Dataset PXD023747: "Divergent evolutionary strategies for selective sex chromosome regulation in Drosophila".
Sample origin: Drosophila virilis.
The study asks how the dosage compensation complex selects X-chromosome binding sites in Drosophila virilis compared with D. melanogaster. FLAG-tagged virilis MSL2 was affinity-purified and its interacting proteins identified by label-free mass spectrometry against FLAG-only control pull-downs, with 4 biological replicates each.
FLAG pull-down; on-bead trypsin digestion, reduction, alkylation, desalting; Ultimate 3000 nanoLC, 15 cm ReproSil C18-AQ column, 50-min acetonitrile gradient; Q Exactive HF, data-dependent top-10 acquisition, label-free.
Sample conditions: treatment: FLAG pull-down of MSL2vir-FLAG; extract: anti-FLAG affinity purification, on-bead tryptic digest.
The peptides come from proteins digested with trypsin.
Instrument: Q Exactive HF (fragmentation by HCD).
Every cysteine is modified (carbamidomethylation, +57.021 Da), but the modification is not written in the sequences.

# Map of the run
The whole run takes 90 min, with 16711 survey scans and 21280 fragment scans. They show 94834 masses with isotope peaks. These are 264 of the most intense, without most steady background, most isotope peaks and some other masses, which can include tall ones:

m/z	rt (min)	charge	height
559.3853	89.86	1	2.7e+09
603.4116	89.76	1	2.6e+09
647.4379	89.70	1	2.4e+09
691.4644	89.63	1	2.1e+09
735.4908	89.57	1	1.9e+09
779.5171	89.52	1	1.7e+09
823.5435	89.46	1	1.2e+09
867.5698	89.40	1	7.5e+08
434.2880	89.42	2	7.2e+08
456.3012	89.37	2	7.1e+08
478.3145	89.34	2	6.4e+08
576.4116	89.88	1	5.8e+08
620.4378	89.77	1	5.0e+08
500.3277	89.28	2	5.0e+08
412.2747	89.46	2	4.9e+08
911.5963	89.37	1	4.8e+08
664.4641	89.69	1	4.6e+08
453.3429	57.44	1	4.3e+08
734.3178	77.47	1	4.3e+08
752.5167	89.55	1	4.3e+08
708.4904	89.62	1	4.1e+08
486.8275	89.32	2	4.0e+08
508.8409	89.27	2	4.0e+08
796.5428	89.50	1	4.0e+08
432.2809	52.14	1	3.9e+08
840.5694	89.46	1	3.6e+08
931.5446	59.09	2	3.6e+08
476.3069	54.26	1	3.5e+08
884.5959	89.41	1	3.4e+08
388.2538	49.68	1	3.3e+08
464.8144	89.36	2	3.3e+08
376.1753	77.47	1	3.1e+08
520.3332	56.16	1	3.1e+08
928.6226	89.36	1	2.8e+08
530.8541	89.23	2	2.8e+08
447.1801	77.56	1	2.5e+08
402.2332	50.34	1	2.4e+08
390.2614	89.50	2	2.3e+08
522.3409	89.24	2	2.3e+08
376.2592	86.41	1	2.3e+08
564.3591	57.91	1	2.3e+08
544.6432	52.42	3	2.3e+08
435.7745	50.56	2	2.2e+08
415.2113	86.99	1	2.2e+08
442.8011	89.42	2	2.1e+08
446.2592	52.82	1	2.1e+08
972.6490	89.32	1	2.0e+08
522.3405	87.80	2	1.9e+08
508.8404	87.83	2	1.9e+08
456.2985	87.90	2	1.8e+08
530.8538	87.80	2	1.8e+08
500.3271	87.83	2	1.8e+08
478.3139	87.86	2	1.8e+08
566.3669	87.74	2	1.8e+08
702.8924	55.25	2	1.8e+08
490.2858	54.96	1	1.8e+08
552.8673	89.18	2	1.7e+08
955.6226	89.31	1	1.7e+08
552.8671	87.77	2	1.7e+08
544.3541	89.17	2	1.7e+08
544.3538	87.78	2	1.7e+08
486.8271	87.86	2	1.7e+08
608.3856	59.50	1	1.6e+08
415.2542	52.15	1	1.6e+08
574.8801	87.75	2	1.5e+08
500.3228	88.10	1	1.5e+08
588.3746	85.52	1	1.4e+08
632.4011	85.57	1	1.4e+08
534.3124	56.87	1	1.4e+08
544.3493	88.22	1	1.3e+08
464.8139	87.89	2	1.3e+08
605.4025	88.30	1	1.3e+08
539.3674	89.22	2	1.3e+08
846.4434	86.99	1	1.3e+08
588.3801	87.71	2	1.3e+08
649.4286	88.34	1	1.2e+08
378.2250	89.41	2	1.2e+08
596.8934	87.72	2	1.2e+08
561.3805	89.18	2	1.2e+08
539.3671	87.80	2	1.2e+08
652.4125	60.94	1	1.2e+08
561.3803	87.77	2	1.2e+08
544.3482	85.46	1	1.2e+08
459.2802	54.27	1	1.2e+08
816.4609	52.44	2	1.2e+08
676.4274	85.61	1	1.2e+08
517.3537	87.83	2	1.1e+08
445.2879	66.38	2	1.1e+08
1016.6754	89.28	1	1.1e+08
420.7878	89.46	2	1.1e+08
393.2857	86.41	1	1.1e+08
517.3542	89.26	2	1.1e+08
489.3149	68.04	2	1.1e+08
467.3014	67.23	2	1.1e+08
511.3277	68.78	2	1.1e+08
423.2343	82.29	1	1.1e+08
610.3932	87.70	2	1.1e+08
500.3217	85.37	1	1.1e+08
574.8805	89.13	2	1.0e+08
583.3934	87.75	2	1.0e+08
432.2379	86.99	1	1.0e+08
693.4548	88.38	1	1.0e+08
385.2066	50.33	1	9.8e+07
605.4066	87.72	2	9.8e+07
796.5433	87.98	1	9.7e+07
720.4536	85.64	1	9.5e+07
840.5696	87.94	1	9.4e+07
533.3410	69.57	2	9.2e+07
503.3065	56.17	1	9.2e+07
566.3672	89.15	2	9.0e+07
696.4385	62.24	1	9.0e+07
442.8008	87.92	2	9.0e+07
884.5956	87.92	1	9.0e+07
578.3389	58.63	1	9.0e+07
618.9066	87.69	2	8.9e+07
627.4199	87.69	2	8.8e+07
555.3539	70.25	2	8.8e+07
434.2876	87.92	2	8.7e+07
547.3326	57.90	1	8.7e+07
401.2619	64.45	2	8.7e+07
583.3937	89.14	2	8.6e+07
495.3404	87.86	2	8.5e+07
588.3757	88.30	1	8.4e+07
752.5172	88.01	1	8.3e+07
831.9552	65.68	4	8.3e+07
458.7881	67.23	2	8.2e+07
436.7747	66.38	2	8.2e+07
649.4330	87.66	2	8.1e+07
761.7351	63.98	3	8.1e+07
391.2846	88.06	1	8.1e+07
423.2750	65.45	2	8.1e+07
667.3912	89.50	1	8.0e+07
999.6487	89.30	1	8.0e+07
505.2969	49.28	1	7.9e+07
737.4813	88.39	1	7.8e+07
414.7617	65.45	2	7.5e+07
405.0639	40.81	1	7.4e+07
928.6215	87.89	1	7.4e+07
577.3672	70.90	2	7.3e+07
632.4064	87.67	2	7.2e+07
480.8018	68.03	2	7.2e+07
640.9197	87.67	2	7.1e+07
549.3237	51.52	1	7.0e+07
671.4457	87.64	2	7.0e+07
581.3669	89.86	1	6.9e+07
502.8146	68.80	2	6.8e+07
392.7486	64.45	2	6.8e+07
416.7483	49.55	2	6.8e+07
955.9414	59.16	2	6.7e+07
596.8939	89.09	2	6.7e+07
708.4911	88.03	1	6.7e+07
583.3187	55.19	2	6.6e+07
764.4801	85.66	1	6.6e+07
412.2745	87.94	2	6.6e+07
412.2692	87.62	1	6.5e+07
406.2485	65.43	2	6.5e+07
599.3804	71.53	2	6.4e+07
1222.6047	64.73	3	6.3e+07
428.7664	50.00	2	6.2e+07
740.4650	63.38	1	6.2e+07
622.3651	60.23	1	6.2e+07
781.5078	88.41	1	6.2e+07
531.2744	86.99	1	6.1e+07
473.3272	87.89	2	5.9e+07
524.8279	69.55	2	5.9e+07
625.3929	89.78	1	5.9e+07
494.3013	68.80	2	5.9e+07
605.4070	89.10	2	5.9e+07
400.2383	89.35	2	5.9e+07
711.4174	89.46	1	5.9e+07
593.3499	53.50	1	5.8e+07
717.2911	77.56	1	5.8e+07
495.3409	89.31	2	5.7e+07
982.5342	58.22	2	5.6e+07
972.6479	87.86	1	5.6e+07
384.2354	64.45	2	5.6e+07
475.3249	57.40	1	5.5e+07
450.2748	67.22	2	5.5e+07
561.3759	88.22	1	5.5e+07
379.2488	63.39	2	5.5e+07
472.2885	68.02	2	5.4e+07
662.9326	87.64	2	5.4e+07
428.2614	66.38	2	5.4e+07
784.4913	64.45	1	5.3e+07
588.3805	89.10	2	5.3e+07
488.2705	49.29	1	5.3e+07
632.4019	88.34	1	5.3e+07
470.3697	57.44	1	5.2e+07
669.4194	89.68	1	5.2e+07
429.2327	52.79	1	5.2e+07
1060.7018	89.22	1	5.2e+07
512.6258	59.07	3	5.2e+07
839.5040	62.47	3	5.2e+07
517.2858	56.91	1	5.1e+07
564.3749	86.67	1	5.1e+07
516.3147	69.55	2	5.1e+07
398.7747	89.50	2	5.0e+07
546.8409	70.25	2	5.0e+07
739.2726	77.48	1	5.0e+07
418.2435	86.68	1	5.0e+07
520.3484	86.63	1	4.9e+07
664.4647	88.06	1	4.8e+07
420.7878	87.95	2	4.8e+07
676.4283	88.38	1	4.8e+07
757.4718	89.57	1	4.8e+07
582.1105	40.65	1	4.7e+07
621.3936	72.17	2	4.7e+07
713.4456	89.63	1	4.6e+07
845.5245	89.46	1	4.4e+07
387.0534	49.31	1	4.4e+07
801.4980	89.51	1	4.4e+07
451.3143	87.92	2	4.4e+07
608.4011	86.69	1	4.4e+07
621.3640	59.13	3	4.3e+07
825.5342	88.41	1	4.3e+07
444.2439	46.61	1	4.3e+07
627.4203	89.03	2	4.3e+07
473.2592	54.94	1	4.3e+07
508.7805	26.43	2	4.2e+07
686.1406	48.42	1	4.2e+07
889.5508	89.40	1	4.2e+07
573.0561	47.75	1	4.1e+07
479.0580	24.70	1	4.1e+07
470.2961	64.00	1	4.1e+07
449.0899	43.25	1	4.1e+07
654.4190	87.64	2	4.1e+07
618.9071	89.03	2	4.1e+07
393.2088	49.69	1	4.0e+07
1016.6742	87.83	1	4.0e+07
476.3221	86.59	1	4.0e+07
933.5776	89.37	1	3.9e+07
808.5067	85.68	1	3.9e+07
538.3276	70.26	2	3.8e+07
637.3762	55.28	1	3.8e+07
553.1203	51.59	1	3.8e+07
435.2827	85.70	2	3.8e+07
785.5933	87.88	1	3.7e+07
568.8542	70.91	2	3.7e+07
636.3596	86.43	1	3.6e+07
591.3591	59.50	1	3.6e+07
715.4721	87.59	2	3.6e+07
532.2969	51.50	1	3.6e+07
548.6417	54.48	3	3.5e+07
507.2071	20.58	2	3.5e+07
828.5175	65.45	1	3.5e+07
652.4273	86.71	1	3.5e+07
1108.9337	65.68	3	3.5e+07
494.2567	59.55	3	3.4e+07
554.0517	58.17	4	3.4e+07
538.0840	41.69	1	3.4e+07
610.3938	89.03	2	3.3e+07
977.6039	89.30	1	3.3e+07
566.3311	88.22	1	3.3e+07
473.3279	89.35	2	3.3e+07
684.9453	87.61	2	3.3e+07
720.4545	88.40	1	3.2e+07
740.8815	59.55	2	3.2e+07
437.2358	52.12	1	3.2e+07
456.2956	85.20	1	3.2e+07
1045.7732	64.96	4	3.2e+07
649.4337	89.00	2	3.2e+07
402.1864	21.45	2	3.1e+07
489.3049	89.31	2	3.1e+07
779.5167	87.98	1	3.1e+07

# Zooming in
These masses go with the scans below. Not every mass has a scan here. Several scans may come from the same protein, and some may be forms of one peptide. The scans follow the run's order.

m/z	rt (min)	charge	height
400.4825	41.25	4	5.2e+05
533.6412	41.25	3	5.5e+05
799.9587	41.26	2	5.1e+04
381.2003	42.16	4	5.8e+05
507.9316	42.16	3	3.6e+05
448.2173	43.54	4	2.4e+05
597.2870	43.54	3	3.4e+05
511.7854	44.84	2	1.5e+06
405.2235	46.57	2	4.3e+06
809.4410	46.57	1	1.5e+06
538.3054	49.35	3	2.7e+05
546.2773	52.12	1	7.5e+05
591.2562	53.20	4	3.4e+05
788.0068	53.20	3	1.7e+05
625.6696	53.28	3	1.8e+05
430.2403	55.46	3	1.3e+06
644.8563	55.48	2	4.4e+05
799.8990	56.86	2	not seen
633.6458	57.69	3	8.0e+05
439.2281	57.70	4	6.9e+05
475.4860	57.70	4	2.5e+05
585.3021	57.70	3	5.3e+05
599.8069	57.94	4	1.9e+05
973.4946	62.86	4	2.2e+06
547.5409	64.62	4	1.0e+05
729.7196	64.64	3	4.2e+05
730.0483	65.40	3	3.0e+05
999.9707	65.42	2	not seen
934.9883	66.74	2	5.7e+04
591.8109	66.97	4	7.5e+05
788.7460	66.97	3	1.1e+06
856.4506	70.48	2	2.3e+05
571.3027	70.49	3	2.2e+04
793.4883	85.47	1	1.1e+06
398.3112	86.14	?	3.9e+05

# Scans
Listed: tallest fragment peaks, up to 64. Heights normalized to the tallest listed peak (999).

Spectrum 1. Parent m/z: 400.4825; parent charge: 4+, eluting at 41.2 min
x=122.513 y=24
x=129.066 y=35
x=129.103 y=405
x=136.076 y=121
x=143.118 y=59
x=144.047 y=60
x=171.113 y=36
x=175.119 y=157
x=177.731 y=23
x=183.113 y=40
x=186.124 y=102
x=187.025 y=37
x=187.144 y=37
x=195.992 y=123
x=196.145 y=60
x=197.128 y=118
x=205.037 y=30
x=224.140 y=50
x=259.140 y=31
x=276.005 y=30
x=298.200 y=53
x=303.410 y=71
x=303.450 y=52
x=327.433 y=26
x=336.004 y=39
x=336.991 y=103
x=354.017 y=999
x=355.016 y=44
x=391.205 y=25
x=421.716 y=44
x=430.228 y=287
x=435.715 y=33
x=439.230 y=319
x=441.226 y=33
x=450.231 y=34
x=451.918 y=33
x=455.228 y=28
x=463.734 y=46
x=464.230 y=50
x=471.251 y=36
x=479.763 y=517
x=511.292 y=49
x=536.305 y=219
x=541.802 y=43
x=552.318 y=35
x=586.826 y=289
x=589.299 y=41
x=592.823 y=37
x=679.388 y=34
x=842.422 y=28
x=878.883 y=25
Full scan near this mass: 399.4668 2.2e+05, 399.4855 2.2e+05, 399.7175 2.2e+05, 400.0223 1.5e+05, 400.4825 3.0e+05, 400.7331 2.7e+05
Proposed sequence: QIGKTLVNRTQGQR
ID confidence: almost certain, 99%
From: Small ribosomal subunit protein eS1 (RpS3A, B4MEW8)
Peaks accounted for: [(175.119, "y1"), (589.299, "y5"), (430.228, "y7^2"), (479.763, "y8^2"), (536.305, "y9^2"), (586.826, "y10^2"), (679.388, "y12^2"), (842.422, "y7-NH3"), (421.716, "y7-NH3^2"), (471.251, "y8-NH3^2"), (224.140, "b2-H2O"), (511.292, "b5-NH3")]

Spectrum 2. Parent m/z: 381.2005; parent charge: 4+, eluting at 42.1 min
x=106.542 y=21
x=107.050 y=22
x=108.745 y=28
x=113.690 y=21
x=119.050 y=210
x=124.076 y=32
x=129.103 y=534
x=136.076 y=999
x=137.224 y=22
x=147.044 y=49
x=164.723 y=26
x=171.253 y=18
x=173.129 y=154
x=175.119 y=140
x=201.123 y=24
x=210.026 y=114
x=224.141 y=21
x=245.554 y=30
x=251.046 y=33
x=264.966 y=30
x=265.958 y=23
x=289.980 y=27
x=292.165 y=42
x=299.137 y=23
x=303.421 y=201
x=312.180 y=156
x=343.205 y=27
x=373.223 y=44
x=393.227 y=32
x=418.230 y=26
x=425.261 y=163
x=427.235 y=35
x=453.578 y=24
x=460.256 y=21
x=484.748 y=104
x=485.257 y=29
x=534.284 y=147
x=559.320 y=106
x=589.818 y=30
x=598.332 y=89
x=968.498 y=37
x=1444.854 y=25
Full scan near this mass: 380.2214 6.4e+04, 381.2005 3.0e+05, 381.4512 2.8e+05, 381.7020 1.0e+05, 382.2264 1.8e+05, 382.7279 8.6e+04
Proposed sequence: YYKVDENGKIHR
ID confidence: almost certain, 99%
From: Ubiquitin-ribosomal protein eS31 fusion protein (Dvir\GJ21841, B4LR26)
Peaks accounted for: [(175.119, "y1"), (312.180, "y2"), (425.261, "y3"), (427.235, "y7^2"), (968.498, "y8"), (484.748, "y8^2"), (534.284, "y9^2"), (598.332, "y10^2"), (453.578, "y11^3"), (418.230, "y7-H2O^2"), (589.818, "y10-NH3^2"), (299.137, "a2"), (292.165, "int YK"), (136.076, "Imm-Y")]

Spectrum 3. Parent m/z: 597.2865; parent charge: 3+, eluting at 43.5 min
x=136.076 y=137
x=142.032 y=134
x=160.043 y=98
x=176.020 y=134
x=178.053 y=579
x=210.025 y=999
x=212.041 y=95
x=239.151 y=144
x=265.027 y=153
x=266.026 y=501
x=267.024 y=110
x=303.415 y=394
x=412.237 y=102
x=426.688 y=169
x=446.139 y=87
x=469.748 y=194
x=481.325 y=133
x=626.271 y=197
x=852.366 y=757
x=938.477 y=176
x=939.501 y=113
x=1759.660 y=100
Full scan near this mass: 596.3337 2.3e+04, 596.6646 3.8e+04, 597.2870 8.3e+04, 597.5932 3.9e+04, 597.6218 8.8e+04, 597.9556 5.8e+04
Proposed sequence: VRPKPGMGDPEQCYR
ID confidence: highly likely, 90%
From: RNA-binding protein lark (Dvir\GJ26000, A0A0Q9WRU6)
Peaks accounted for: [(626.271, "y4"), (852.366, "y6"), (426.688, "y6^2"), (481.325, "b4"), (412.237, "b8^2"), (469.748, "b9^2"), (239.151, "b2-NH3"), (136.076, "Imm-Y")]

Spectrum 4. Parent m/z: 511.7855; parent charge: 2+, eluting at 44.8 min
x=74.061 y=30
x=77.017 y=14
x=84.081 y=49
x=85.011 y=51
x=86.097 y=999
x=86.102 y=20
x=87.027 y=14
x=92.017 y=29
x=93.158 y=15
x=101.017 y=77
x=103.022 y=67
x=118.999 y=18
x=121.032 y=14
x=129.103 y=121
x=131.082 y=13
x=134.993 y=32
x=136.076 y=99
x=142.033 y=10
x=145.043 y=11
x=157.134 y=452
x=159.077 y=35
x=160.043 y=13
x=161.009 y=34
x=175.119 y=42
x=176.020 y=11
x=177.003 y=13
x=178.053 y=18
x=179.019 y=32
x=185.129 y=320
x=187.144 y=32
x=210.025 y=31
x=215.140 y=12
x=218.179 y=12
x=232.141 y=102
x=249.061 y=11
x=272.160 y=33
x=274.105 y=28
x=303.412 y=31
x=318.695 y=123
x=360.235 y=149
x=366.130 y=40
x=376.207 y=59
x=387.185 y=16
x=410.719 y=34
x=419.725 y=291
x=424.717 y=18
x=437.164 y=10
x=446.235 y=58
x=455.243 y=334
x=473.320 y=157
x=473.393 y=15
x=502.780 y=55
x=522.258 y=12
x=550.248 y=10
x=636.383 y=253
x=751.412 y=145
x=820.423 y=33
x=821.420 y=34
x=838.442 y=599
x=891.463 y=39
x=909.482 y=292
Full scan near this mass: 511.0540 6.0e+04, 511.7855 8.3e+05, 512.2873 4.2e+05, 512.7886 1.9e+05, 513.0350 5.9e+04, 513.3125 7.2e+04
Proposed sequence: IASDYLKGR
ID confidence: almost certain, 99%
From: Small ribosomal subunit protein eS1 (RpS3A, B4MEW8)
Peaks accounted for: [(175.119, "y1"), (232.141, "y2"), (360.235, "y3"), (473.320, "y4"), (636.383, "y5"), (318.695, "y5^2"), (751.412, "y6"), (376.207, "y6^2"), (838.442, "y7"), (419.725, "y7^2"), (909.482, "y8"), (455.243, "y8^2"), (185.129, "b2"), (272.160, "b3"), (387.185, "b4"), (550.248, "b5"), (821.420, "y7-NH3"), (410.719, "y7-H2O^2"), (891.463, "y8-H2O"), (446.235, "y8-H2O^2"), (157.134, "a2"), (522.258, "a5"), (502.780, "prec-H2O^2"), (131.082, "int AS-CO"), (159.077, "int AS"), (274.105, "int ASD"), (366.130, "int SDY"), (437.164, "int ASDY"), (84.081, "Imm-K-NH3"), (86.097, "Imm-L/I"), (136.076, "Imm-Y")]

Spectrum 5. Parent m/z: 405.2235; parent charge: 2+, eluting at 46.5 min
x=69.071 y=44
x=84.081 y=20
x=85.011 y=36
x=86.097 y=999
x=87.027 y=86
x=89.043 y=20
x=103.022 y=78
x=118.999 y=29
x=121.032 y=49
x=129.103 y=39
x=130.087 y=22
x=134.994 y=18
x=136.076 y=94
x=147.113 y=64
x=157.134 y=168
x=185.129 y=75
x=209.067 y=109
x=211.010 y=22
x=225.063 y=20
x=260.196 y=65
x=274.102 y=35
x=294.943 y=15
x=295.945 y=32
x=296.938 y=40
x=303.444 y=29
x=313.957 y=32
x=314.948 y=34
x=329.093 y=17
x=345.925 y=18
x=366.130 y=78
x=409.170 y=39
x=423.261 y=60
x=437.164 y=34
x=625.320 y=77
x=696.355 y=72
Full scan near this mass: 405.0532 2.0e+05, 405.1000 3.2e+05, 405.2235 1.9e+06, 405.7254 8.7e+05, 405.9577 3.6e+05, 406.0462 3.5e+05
Against scan 4, the neutral mass is about 213.12 Da lighter. Recurring here: that scan's b2. Shifted by that mass: that scan's y3 to 147.113 (y1 here), y4 to 260.196 (y2 here), y5 to 423.261 (y3 here), y7 to 625.320 (y5 here), y8 to 696.355 (y6 here).
Proposed sequence: IASDYLK
ID confidence: almost certain, 98%
From: Small ribosomal subunit protein eS1 (RpS3A, B4MEW8)
Peaks accounted for: [(147.113, "y1"), (260.196, "y2"), (423.261, "y3"), (625.320, "y5"), (696.355, "y6"), (185.129, "b2"), (129.103, "y1-H2O"), (130.087, "y1-NH3"), (157.134, "a2"), (274.102, "int ASD"), (366.130, "int SDY"), (437.164, "int ASDY"), (84.081, "Imm-K-NH3"), (86.097, "Imm-L/I"), (136.076, "Imm-Y")]

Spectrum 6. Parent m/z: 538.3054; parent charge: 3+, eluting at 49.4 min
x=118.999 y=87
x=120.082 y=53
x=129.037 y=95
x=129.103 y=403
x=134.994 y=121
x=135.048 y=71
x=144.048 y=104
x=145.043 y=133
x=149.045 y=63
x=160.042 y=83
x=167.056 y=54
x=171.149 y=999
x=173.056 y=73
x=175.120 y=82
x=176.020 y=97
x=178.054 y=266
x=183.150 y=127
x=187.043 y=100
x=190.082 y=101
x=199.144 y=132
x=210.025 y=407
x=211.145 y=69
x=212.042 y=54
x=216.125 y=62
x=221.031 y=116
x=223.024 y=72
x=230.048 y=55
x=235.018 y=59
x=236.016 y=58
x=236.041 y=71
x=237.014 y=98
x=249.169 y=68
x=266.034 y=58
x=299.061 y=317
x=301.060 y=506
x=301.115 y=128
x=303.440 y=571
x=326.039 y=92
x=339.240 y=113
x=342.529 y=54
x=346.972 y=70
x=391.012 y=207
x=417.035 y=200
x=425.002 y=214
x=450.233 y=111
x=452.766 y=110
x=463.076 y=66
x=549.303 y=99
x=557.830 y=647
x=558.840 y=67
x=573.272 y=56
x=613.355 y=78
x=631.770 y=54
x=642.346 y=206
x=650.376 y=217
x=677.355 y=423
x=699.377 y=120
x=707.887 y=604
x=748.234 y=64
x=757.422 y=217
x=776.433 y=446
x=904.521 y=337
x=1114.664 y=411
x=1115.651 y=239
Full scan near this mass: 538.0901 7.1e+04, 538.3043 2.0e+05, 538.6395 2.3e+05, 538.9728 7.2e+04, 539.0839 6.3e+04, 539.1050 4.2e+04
Proposed sequence: VVDGQPLKVQVSTSR
ID confidence: almost certain, 99%
From: RNA-binding protein lark (Dvir\GJ26000, A0A0Q9WRU6)
Peaks accounted for: [(175.120, "y1"), (450.233, "y4"), (549.303, "y5"), (677.355, "y6"), (776.433, "y7"), (904.521, "y8"), (452.766, "y8^2"), (1114.664, "y10"), (557.830, "y10^2"), (650.376, "y12^2"), (707.887, "y13^2"), (757.422, "y14^2"), (199.144, "b2"), (613.355, "y11-NH3^2"), (699.377, "y13-NH3^2"), (171.149, "a2"), (173.056, "int DG"), (183.150, "int PL-CO"), (211.145, "int PL"), (301.115, "int DGQ"), (339.240, "int PLK")]

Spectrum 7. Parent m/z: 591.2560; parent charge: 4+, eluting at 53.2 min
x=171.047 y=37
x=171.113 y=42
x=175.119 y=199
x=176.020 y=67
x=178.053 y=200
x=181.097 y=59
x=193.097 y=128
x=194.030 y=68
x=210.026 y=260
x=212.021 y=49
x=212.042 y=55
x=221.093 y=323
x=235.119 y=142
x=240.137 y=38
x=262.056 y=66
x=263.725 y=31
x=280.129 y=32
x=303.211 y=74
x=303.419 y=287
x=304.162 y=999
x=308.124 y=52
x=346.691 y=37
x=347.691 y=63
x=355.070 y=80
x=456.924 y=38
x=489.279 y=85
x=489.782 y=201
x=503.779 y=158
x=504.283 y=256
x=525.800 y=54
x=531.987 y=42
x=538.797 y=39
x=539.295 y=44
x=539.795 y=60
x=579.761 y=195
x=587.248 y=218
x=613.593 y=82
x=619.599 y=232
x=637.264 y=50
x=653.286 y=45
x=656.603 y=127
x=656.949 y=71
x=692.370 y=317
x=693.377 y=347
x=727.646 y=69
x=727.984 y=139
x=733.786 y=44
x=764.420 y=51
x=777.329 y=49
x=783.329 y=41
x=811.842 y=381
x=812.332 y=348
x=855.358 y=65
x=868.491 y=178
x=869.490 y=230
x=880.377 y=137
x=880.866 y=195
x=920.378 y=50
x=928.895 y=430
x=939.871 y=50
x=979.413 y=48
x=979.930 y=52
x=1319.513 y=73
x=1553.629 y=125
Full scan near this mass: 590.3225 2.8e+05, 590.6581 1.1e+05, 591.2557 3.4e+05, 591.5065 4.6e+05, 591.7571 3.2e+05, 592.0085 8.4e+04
Proposed sequence: YGSPTPHGYEDFSRDSFDER
ID confidence: almost certain, 99%
From: RNA-binding protein lark (Dvir\GJ26000, A0A0Q9WRU6)
Peaks accounted for: [(175.119, "y1"), (304.162, "y2"), (653.286, "y5"), (579.761, "y9^2"), (783.329, "y12^2"), (811.842, "y13^2"), (880.377, "y14^2"), (587.248, "y14^3"), (928.895, "y15^2"), (619.599, "y15^3"), (979.413, "y16^2"), (221.093, "b2"), (308.124, "b3"), (855.358, "b15^2"), (920.378, "y15-NH3^2"), (193.097, "a2"), (280.129, "a3"), (235.119, "int PH")]

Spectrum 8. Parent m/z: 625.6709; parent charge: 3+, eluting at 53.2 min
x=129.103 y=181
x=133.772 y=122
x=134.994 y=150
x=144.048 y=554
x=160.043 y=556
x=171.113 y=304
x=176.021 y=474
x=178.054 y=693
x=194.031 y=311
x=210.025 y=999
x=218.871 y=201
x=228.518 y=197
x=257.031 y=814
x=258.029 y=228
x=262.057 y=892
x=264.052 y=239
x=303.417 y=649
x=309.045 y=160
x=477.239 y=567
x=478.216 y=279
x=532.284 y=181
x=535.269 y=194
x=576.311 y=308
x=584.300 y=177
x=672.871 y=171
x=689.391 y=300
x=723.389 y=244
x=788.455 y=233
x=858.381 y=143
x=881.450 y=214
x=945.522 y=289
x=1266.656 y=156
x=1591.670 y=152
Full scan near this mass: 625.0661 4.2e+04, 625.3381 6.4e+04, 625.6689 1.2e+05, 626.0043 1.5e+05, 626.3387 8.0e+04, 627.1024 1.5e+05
Proposed sequence: LGASTTAAGSIVDKAAAAGSR
ID confidence: highly likely, 90%
From: PHD-type domain-containing protein (Dvir\GJ14017, B4LC34)
Peaks accounted for: [(532.284, "y6"), (945.522, "y10"), (672.871, "y15^2"), (723.389, "y16^2"), (881.450, "y20^2"), (171.113, "b2"), (584.300, "b7-H2O")]

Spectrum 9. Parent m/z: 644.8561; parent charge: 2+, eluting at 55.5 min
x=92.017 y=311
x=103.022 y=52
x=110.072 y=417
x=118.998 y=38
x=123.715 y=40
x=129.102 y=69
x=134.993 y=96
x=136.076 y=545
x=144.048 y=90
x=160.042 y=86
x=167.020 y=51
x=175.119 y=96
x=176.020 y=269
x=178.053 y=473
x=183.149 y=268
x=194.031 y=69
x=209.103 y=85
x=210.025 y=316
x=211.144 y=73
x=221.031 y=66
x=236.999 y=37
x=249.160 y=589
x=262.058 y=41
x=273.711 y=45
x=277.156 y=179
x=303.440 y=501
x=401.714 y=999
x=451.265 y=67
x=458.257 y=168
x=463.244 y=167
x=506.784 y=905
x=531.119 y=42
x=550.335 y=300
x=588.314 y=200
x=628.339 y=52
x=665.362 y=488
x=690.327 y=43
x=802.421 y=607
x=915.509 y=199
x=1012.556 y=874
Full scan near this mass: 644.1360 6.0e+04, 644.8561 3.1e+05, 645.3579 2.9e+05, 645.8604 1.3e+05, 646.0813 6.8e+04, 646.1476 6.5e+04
Proposed sequence: IYPLHDVYIR
ID confidence: almost certain, 99%
From: Small ribosomal subunit protein eS1 (RpS3A, B4MEW8)
Peaks accounted for: [(175.119, "y1"), (451.265, "y3"), (550.335, "y4"), (665.362, "y5"), (802.421, "y6"), (401.714, "y6^2"), (915.509, "y7"), (458.257, "y7^2"), (1012.556, "y8"), (506.784, "y8^2"), (588.314, "y9^2"), (277.156, "b2"), (249.160, "a2"), (183.149, "int PL-CO"), (211.144, "int PL"), (110.072, "Imm-H"), (136.076, "Imm-Y")]

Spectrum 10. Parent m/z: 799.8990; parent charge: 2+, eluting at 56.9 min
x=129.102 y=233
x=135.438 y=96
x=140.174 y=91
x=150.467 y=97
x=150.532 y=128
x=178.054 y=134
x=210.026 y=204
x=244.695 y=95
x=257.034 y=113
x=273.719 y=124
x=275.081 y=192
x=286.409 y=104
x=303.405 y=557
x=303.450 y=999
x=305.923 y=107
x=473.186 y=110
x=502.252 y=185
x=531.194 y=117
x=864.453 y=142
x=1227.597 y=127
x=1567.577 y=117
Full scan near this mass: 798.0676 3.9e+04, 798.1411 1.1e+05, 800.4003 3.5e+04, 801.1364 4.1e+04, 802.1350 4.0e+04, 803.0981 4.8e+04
Proposed sequence: CNLTFVFSKPEEK
ID confidence: highly likely, 90%
From: Ubiquitin-ribosomal protein eS31 fusion protein (Dvir\GJ21841, B4LR26)
Peaks accounted for: [(502.252, "y4"), (864.453, "y7"), (275.081, "b2"), (129.102, "y1-H2O")]

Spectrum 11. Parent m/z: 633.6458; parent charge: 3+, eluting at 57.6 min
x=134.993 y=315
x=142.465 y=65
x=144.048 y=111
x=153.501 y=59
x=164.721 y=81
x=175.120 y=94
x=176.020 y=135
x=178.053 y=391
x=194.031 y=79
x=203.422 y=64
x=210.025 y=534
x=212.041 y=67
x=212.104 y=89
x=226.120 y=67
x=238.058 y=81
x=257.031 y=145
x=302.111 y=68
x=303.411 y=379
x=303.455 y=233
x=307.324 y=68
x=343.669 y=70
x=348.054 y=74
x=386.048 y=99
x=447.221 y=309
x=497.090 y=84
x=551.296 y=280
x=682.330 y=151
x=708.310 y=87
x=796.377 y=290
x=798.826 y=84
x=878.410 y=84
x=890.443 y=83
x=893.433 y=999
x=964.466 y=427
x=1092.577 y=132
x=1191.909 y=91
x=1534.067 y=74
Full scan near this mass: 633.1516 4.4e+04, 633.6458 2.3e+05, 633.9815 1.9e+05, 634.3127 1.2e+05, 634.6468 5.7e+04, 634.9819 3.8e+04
Proposed sequence: KDWYDVKAPNMFQTR
ID confidence: almost certain, 99%
From: Small ribosomal subunit protein eS1 (RpS3A, B4MEW8)
Peaks accounted for: [(175.120, "y1"), (551.296, "y4"), (682.330, "y5"), (796.377, "y6"), (893.433, "y7"), (447.221, "y7^2"), (964.466, "y8"), (1092.577, "y9"), (708.310, "b5"), (226.120, "b2-H2O"), (212.104, "int PN")]

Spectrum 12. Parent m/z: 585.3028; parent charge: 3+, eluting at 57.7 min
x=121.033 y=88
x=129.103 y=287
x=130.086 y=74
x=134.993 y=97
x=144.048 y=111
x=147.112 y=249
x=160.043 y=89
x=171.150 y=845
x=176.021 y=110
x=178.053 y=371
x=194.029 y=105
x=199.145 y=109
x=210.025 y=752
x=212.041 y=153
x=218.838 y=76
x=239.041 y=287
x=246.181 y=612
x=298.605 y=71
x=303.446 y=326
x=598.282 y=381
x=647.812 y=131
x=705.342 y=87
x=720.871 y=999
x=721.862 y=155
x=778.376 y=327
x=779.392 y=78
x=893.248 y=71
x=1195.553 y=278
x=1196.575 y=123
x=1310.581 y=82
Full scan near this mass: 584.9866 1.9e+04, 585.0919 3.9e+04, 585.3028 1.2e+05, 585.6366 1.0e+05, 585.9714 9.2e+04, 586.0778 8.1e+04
Proposed sequence: VVDPFSRKDWYDVK
ID confidence: highly likely, 85%
From: Small ribosomal subunit protein eS1 (RpS3A, B4MEW8)
Peaks accounted for: [(147.112, "y1"), (246.181, "y2"), (720.871, "y11^2"), (778.376, "y12^2"), (199.145, "b2"), (129.103, "y1-H2O"), (130.086, "y1-NH3"), (171.150, "a2")]

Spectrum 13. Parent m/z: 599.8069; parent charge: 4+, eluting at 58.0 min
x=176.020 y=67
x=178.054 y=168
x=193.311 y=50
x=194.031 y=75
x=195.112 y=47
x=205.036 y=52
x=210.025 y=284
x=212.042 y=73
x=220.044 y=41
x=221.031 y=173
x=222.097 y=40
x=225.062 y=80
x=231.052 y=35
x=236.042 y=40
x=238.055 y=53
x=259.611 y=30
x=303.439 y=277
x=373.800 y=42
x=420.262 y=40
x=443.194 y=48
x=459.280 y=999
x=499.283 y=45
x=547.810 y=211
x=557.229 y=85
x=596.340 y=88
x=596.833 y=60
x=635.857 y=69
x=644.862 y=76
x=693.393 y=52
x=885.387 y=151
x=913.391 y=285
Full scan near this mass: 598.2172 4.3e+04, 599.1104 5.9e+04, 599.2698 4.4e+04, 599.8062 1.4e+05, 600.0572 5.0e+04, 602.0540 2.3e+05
Proposed sequence: MYSRDPYPPPPPPPPFLRDR with an M+1 precursor
ID confidence: highly likely, 90%
From: RNA-binding protein lark (Dvir\GJ26000, A0A0Q9WRU6)
Peaks accounted for: [(499.283, "y8^2"), (547.810, "y9^2"), (596.340, "y10^2"), (644.862, "y11^2"), (693.393, "y12^2"), (913.391, "b7"), (635.857, "y11-H2O^2")]

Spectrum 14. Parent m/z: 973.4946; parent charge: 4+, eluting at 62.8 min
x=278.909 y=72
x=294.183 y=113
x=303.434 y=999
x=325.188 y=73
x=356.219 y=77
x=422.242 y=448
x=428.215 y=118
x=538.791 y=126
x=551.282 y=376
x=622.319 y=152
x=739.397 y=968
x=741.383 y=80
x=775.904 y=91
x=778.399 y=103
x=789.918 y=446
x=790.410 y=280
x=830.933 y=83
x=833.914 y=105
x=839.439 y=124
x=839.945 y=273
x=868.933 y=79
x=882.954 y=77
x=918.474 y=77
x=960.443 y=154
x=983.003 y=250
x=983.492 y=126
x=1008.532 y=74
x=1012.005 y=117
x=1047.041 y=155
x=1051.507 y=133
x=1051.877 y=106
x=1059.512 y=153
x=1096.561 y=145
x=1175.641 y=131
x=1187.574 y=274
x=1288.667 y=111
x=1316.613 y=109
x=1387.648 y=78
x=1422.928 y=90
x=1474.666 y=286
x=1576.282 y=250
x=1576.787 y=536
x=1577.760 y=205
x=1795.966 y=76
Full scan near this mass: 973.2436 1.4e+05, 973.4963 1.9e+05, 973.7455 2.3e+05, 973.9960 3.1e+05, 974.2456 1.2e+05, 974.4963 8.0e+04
Proposed sequence: LLELHGDGGGKTTEAVVSAEGAVIDRPEGYEPPVQEAV with an M+1 precursor
ID confidence: highly likely, 90%
From: Small ribosomal subunit protein eS1 (RpS3A, B4MEW8)
Peaks accounted for: [(739.397, "y7"), (356.219, "b3"), (778.399, "b7"), (789.918, "b16^2"), (839.439, "b17^2"), (882.954, "b18^2"), (918.474, "b19^2"), (983.003, "b20^2"), (1047.041, "b22^2"), (1096.561, "b23^2"), (1288.667, "b26^2"), (1576.282, "b31^2"), (428.215, "y4-H2O"), (830.933, "b17-NH3^2"), (294.183, "int PPV"), (325.188, "int PVQ"), (422.242, "int PPVQ"), (551.282, "int PPVQE"), (622.319, "int PPVQEA"), (839.945, "b17^2 iso1"), (1576.787, "b31^2 iso1")]

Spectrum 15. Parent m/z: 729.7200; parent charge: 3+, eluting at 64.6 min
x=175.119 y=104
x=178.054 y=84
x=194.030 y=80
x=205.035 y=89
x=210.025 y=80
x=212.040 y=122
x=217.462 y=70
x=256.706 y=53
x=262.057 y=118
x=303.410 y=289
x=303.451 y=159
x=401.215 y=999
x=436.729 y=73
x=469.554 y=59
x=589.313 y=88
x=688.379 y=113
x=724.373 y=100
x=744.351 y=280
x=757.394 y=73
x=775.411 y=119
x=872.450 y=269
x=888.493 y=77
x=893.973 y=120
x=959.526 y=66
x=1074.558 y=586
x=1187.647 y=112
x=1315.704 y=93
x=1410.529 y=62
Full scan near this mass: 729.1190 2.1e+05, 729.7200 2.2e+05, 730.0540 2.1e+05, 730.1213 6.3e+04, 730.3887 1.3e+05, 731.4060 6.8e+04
Proposed sequence: GRVFEVSLADLQKDIDPER
ID confidence: almost certain, 99%
From: Small ribosomal subunit protein eS1 (RpS3A, B4MEW8)
Peaks accounted for: [(175.119, "y1"), (401.215, "y3"), (744.351, "y6"), (872.450, "y7"), (436.729, "y7^2"), (589.313, "b5"), (688.379, "b6"), (775.411, "b7"), (888.493, "b8"), (959.526, "b9"), (1074.558, "b10"), (1187.647, "b11"), (1315.704, "b12"), (893.973, "b16^2"), (757.394, "b7-H2O")]

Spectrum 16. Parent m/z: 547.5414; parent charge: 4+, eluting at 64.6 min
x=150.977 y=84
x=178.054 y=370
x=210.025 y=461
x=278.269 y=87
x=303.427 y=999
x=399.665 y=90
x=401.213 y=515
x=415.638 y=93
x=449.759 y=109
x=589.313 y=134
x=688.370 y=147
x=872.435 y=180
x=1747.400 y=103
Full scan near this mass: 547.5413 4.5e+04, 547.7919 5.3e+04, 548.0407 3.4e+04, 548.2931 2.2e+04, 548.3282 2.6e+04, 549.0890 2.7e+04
The same neutral mass as scan 15, in a different charge state and at about the same time. Shared peaks include scan 15's b5, b6, y3 and y7.
Proposed sequence: GRVFEVSLADLQKDIDPER
ID confidence: about even, 60%
From: Small ribosomal subunit protein eS1 (RpS3A, B4MEW8), if the peptide is right
Peaks accounted for: [(401.213, "y3"), (872.435, "y7"), (589.313, "b5"), (688.370, "b6")]

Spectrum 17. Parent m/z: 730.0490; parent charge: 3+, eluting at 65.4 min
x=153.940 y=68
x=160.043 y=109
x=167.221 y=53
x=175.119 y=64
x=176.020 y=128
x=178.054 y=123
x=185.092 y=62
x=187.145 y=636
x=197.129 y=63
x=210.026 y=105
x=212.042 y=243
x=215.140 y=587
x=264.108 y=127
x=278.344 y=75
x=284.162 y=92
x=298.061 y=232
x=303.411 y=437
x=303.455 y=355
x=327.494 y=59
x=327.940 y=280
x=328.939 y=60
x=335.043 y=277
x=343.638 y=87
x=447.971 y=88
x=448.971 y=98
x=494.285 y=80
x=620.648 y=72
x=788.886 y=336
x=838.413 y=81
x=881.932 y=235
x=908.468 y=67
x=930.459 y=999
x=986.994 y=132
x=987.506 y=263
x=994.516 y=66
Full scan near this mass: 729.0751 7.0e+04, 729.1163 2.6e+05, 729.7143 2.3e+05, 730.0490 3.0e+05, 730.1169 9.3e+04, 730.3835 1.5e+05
Proposed sequence: TLLPSVYTMYAQPLDRYR with an M+1 precursor
ID confidence: highly likely, 90%
From: C3H1-type domain-containing protein (Dvir\GJ14740, B4MEN3)
Peaks accounted for: [(175.119, "y1"), (494.285, "y3"), (788.886, "y12^2"), (838.413, "y13^2"), (881.932, "y14^2"), (930.459, "y15^2"), (986.994, "y16^2"), (215.140, "b2"), (197.129, "b2-H2O"), (187.145, "a2"), (185.092, "int PS"), (284.162, "int PSV")]

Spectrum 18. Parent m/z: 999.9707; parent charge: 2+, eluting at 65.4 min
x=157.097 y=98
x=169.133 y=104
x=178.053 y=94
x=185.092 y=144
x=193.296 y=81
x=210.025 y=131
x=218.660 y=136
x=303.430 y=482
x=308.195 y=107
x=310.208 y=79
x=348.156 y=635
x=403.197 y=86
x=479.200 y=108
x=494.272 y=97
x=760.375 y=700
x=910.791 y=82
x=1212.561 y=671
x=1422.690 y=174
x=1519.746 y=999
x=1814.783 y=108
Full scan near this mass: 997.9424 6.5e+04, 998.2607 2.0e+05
Proposed sequence: SPYMPPIPYEDVDVYGR with an M+1 precursor
ID confidence: highly likely, 90%
From: C3H1-type domain-containing protein (Dvir\GJ14740, B4MEN3)
Peaks accounted for: [(494.272, "y4"), (1212.561, "y10"), (1422.690, "y12"), (1519.746, "y13"), (760.375, "y13^2"), (185.092, "b2"), (348.156, "b3"), (479.200, "b4"), (157.097, "a2"), (308.195, "int PPI")]

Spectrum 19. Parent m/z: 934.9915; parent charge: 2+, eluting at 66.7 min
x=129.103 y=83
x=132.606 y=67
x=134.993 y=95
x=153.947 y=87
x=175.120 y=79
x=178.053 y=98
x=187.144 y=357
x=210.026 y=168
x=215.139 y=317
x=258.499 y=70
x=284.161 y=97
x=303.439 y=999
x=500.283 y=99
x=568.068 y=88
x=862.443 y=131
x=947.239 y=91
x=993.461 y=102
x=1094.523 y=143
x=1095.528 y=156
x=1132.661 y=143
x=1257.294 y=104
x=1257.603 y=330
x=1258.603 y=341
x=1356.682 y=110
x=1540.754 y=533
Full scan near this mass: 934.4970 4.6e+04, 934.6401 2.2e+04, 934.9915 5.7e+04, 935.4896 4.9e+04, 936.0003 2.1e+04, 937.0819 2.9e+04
Proposed sequence: TLLPSVYTMYAQPLDR with an M+1 precursor
ID confidence: almost certain, 99%
From: C3H1-type domain-containing protein (Dvir\GJ14740, B4MEN3)
Peaks accounted for: [(175.120, "y1"), (500.283, "y4"), (862.443, "y7"), (1094.523, "y9"), (1257.603, "y10"), (1540.754, "y13"), (215.139, "b2"), (187.144, "a2"), (284.161, "int PSV"), (1095.528, "y9 iso1"), (1258.603, "y10 iso1")]

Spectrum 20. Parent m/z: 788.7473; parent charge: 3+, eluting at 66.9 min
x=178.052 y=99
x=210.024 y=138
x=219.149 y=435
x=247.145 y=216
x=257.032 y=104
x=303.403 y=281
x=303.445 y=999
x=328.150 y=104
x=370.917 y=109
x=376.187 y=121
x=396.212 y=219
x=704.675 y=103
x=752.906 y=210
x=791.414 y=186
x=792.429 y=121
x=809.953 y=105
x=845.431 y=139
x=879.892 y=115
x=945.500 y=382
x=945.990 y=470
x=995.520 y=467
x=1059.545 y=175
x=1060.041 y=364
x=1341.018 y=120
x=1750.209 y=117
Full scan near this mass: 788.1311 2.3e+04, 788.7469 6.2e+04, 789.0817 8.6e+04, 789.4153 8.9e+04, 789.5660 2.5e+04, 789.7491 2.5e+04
Proposed sequence: VFEVSLADLQKDIDPERSFR
ID confidence: highly likely, 90%
From: Small ribosomal subunit protein eS1 (RpS3A, B4MEW8)
Peaks accounted for: [(791.414, "y6"), (396.212, "y6^2"), (845.431, "y14^2"), (1059.545, "y18^2"), (247.145, "b2"), (376.187, "b3"), (219.149, "a2"), (1060.041, "y18^2 iso1")]

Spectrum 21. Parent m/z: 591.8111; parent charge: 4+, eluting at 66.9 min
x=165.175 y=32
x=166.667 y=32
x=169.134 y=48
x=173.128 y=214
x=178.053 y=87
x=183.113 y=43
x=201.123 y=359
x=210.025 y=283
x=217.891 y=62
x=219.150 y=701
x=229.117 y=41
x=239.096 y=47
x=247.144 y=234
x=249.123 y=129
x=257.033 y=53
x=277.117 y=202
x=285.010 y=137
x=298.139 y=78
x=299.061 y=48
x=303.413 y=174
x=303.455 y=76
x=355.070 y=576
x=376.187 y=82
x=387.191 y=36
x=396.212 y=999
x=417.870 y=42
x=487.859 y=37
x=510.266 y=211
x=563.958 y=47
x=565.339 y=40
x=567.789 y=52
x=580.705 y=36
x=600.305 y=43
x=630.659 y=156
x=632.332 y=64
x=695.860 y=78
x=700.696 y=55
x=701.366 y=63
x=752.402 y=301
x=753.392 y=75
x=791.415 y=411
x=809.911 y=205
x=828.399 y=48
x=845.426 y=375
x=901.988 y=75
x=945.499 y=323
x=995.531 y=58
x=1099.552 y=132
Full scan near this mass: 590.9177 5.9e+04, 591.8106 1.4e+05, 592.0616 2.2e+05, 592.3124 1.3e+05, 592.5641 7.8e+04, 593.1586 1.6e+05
Same neutral mass as scan 20, at another charge and at about the same time. Recurring here: that scan's b2, b3, y6, y6^2 and y14^2.
Proposed sequence: VFEVSLADLQKDIDPERSFR
ID confidence: almost certain, 99%
From: Small ribosomal subunit protein eS1 (RpS3A, B4MEW8)
Peaks accounted for: [(791.415, "y6"), (396.212, "y6^2"), (510.266, "y8^2"), (567.789, "y9^2"), (695.860, "y11^2"), (752.402, "y12^2"), (809.911, "y13^2"), (845.426, "y14^2"), (563.958, "y14^3"), (901.988, "y15^2"), (945.499, "y16^2"), (630.659, "y16^3"), (247.144, "b2"), (376.187, "b3"), (219.150, "a2"), (173.128, "int SL-CO"), (183.113, "int SL-H2O"), (201.123, "int SL"), (229.117, "int EV"), (249.123, "int FE-CO"), (277.117, "int FE"), (387.191, "int SLAD")]

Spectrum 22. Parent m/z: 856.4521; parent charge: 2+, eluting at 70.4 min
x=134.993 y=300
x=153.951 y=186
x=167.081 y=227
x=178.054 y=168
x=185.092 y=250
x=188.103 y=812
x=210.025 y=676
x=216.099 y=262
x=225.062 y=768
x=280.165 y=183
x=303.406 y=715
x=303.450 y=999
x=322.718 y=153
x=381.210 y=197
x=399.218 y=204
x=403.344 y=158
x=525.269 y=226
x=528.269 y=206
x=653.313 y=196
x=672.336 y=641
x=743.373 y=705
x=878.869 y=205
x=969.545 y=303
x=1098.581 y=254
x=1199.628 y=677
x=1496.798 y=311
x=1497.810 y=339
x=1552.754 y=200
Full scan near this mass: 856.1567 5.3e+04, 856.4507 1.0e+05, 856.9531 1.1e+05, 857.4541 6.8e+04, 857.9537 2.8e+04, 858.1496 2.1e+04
Proposed sequence: NTPSLTEILAFYQSK
ID confidence: almost certain, 99%
From: Uncharacterized protein, isoform D (Dvir\GJ11920, B4LC04)
Peaks accounted for: [(525.269, "y4"), (672.336, "y5"), (743.373, "y6"), (969.545, "y8"), (1098.581, "y9"), (1199.628, "y10"), (1496.798, "y13"), (216.099, "b2"), (188.103, "a2"), (528.269, "int PSLTE"), (1497.810, "y13 iso1")]

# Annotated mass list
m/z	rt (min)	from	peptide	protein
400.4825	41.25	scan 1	QIGKTLVNRTQGQR	RpS3A
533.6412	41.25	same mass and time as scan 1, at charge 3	QIGKTLVNRTQGQR	RpS3A
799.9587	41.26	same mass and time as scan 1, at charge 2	QIGKTLVNRTQGQR	RpS3A
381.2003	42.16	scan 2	YYKVDENGKIHR	Ubiquitin-ribosomal protein eS31 fusion protein (B4LR26)
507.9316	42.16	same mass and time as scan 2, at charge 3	YYKVDENGKIHR	Ubiquitin-ribosomal protein eS31 fusion protein (B4LR26)
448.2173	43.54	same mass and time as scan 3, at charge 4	VRPKPGMGDPEQCYR	RNA-binding protein lark (A0A0Q9WRU6)
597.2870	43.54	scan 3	VRPKPGMGDPEQCYR	RNA-binding protein lark (A0A0Q9WRU6)
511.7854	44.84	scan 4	IASDYLKGR	RpS3A
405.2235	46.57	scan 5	IASDYLK	RpS3A
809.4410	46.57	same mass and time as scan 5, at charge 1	IASDYLK	RpS3A
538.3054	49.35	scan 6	VVDGQPLKVQVSTSR	RNA-binding protein lark (A0A0Q9WRU6)
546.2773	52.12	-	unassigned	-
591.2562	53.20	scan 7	YGSPTPHGYEDFSRDSFDER	RNA-binding protein lark (A0A0Q9WRU6)
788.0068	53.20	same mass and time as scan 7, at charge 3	YGSPTPHGYEDFSRDSFDER	RNA-binding protein lark (A0A0Q9WRU6)
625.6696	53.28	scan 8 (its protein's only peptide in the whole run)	LGASTTAAGSIVDKAAAAGSR	PHD-type domain-containing protein (B4LC34) (rests on one peptide)
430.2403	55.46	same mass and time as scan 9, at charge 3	IYPLHDVYIR	RpS3A
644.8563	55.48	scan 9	IYPLHDVYIR	RpS3A
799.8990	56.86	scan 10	CNLTFVFSKPEEK	Ubiquitin-ribosomal protein eS31 fusion protein (B4LR26)
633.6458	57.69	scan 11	KDWYDVKAPNMFQTR	RpS3A
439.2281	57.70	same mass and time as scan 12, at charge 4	VVDPFSRKDWYDVK	RpS3A
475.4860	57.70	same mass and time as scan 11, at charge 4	KDWYDVKAPNMFQTR	RpS3A
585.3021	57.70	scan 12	VVDPFSRKDWYDVK	RpS3A
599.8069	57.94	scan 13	MYSRDPYPPPPPPPPFLRDR with an M+1 precursor	RNA-binding protein lark (A0A0Q9WRU6)
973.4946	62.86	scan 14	LLELHGDGGGKTTEAVVSAEGAVIDRPEGYEPPVQEAV with an M+1 precursor	RpS3A
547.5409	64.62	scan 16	GRVFEVSLADLQKDIDPER (uncertain)	RpS3A, if the peptide is right
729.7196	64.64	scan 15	GRVFEVSLADLQKDIDPER	RpS3A
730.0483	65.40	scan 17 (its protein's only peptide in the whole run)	TLLPSVYTMYAQPLDRYR with an M+1 precursor	C3H1-type domain-containing protein (B4MEN3) (rests on one peptide)
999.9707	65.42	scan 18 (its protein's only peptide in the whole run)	SPYMPPIPYEDVDVYGR with an M+1 precursor	C3H1-type domain-containing protein (B4MEN3) (rests on one peptide)
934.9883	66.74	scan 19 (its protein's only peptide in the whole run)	TLLPSVYTMYAQPLDR with an M+1 precursor	C3H1-type domain-containing protein (B4MEN3) (rests on one peptide)
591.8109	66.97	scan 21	VFEVSLADLQKDIDPERSFR	RpS3A
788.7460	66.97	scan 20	VFEVSLADLQKDIDPERSFR	RpS3A
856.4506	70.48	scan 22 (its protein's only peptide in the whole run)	NTPSLTEILAFYQSK	Uncharacterized protein, isoform D (B4LC04) (rests on one peptide)
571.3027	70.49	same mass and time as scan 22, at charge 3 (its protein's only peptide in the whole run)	NTPSLTEILAFYQSK	Uncharacterized protein, isoform D (B4LC04) (rests on one peptide)
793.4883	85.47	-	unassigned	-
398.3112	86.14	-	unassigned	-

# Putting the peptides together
- Scans 1, 4, 5, 9, 11, 12, 14, 15, 20 and 21: 9 peptides of Small ribosomal subunit protein eS1 (RpS3A, B4MEW8). These scans cover residues 21-85, 207-216 and 231-268 of its 268 residues. Scan 16 may belong here too.
- Scans 2 and 10: 2 peptides of Ubiquitin-ribosomal protein eS31 fusion protein (Dvir\GJ21841, B4LR26). These scans cover residues 105-116 and 144-156 of its 156 residues.
- Scans 3, 6, 7 and 13: 4 peptides of RNA-binding protein lark (Dvir\GJ26000, A0A0Q9WRU6). These scans cover residues 143-172, 207-226 and 311-330 of its 350 residues.
- Scans 17, 18 and 19: 3 peptides of C3H1-type domain-containing protein (Dvir\GJ14740, B4MEN3). These scans cover residues 659-693 of its 1023 residues.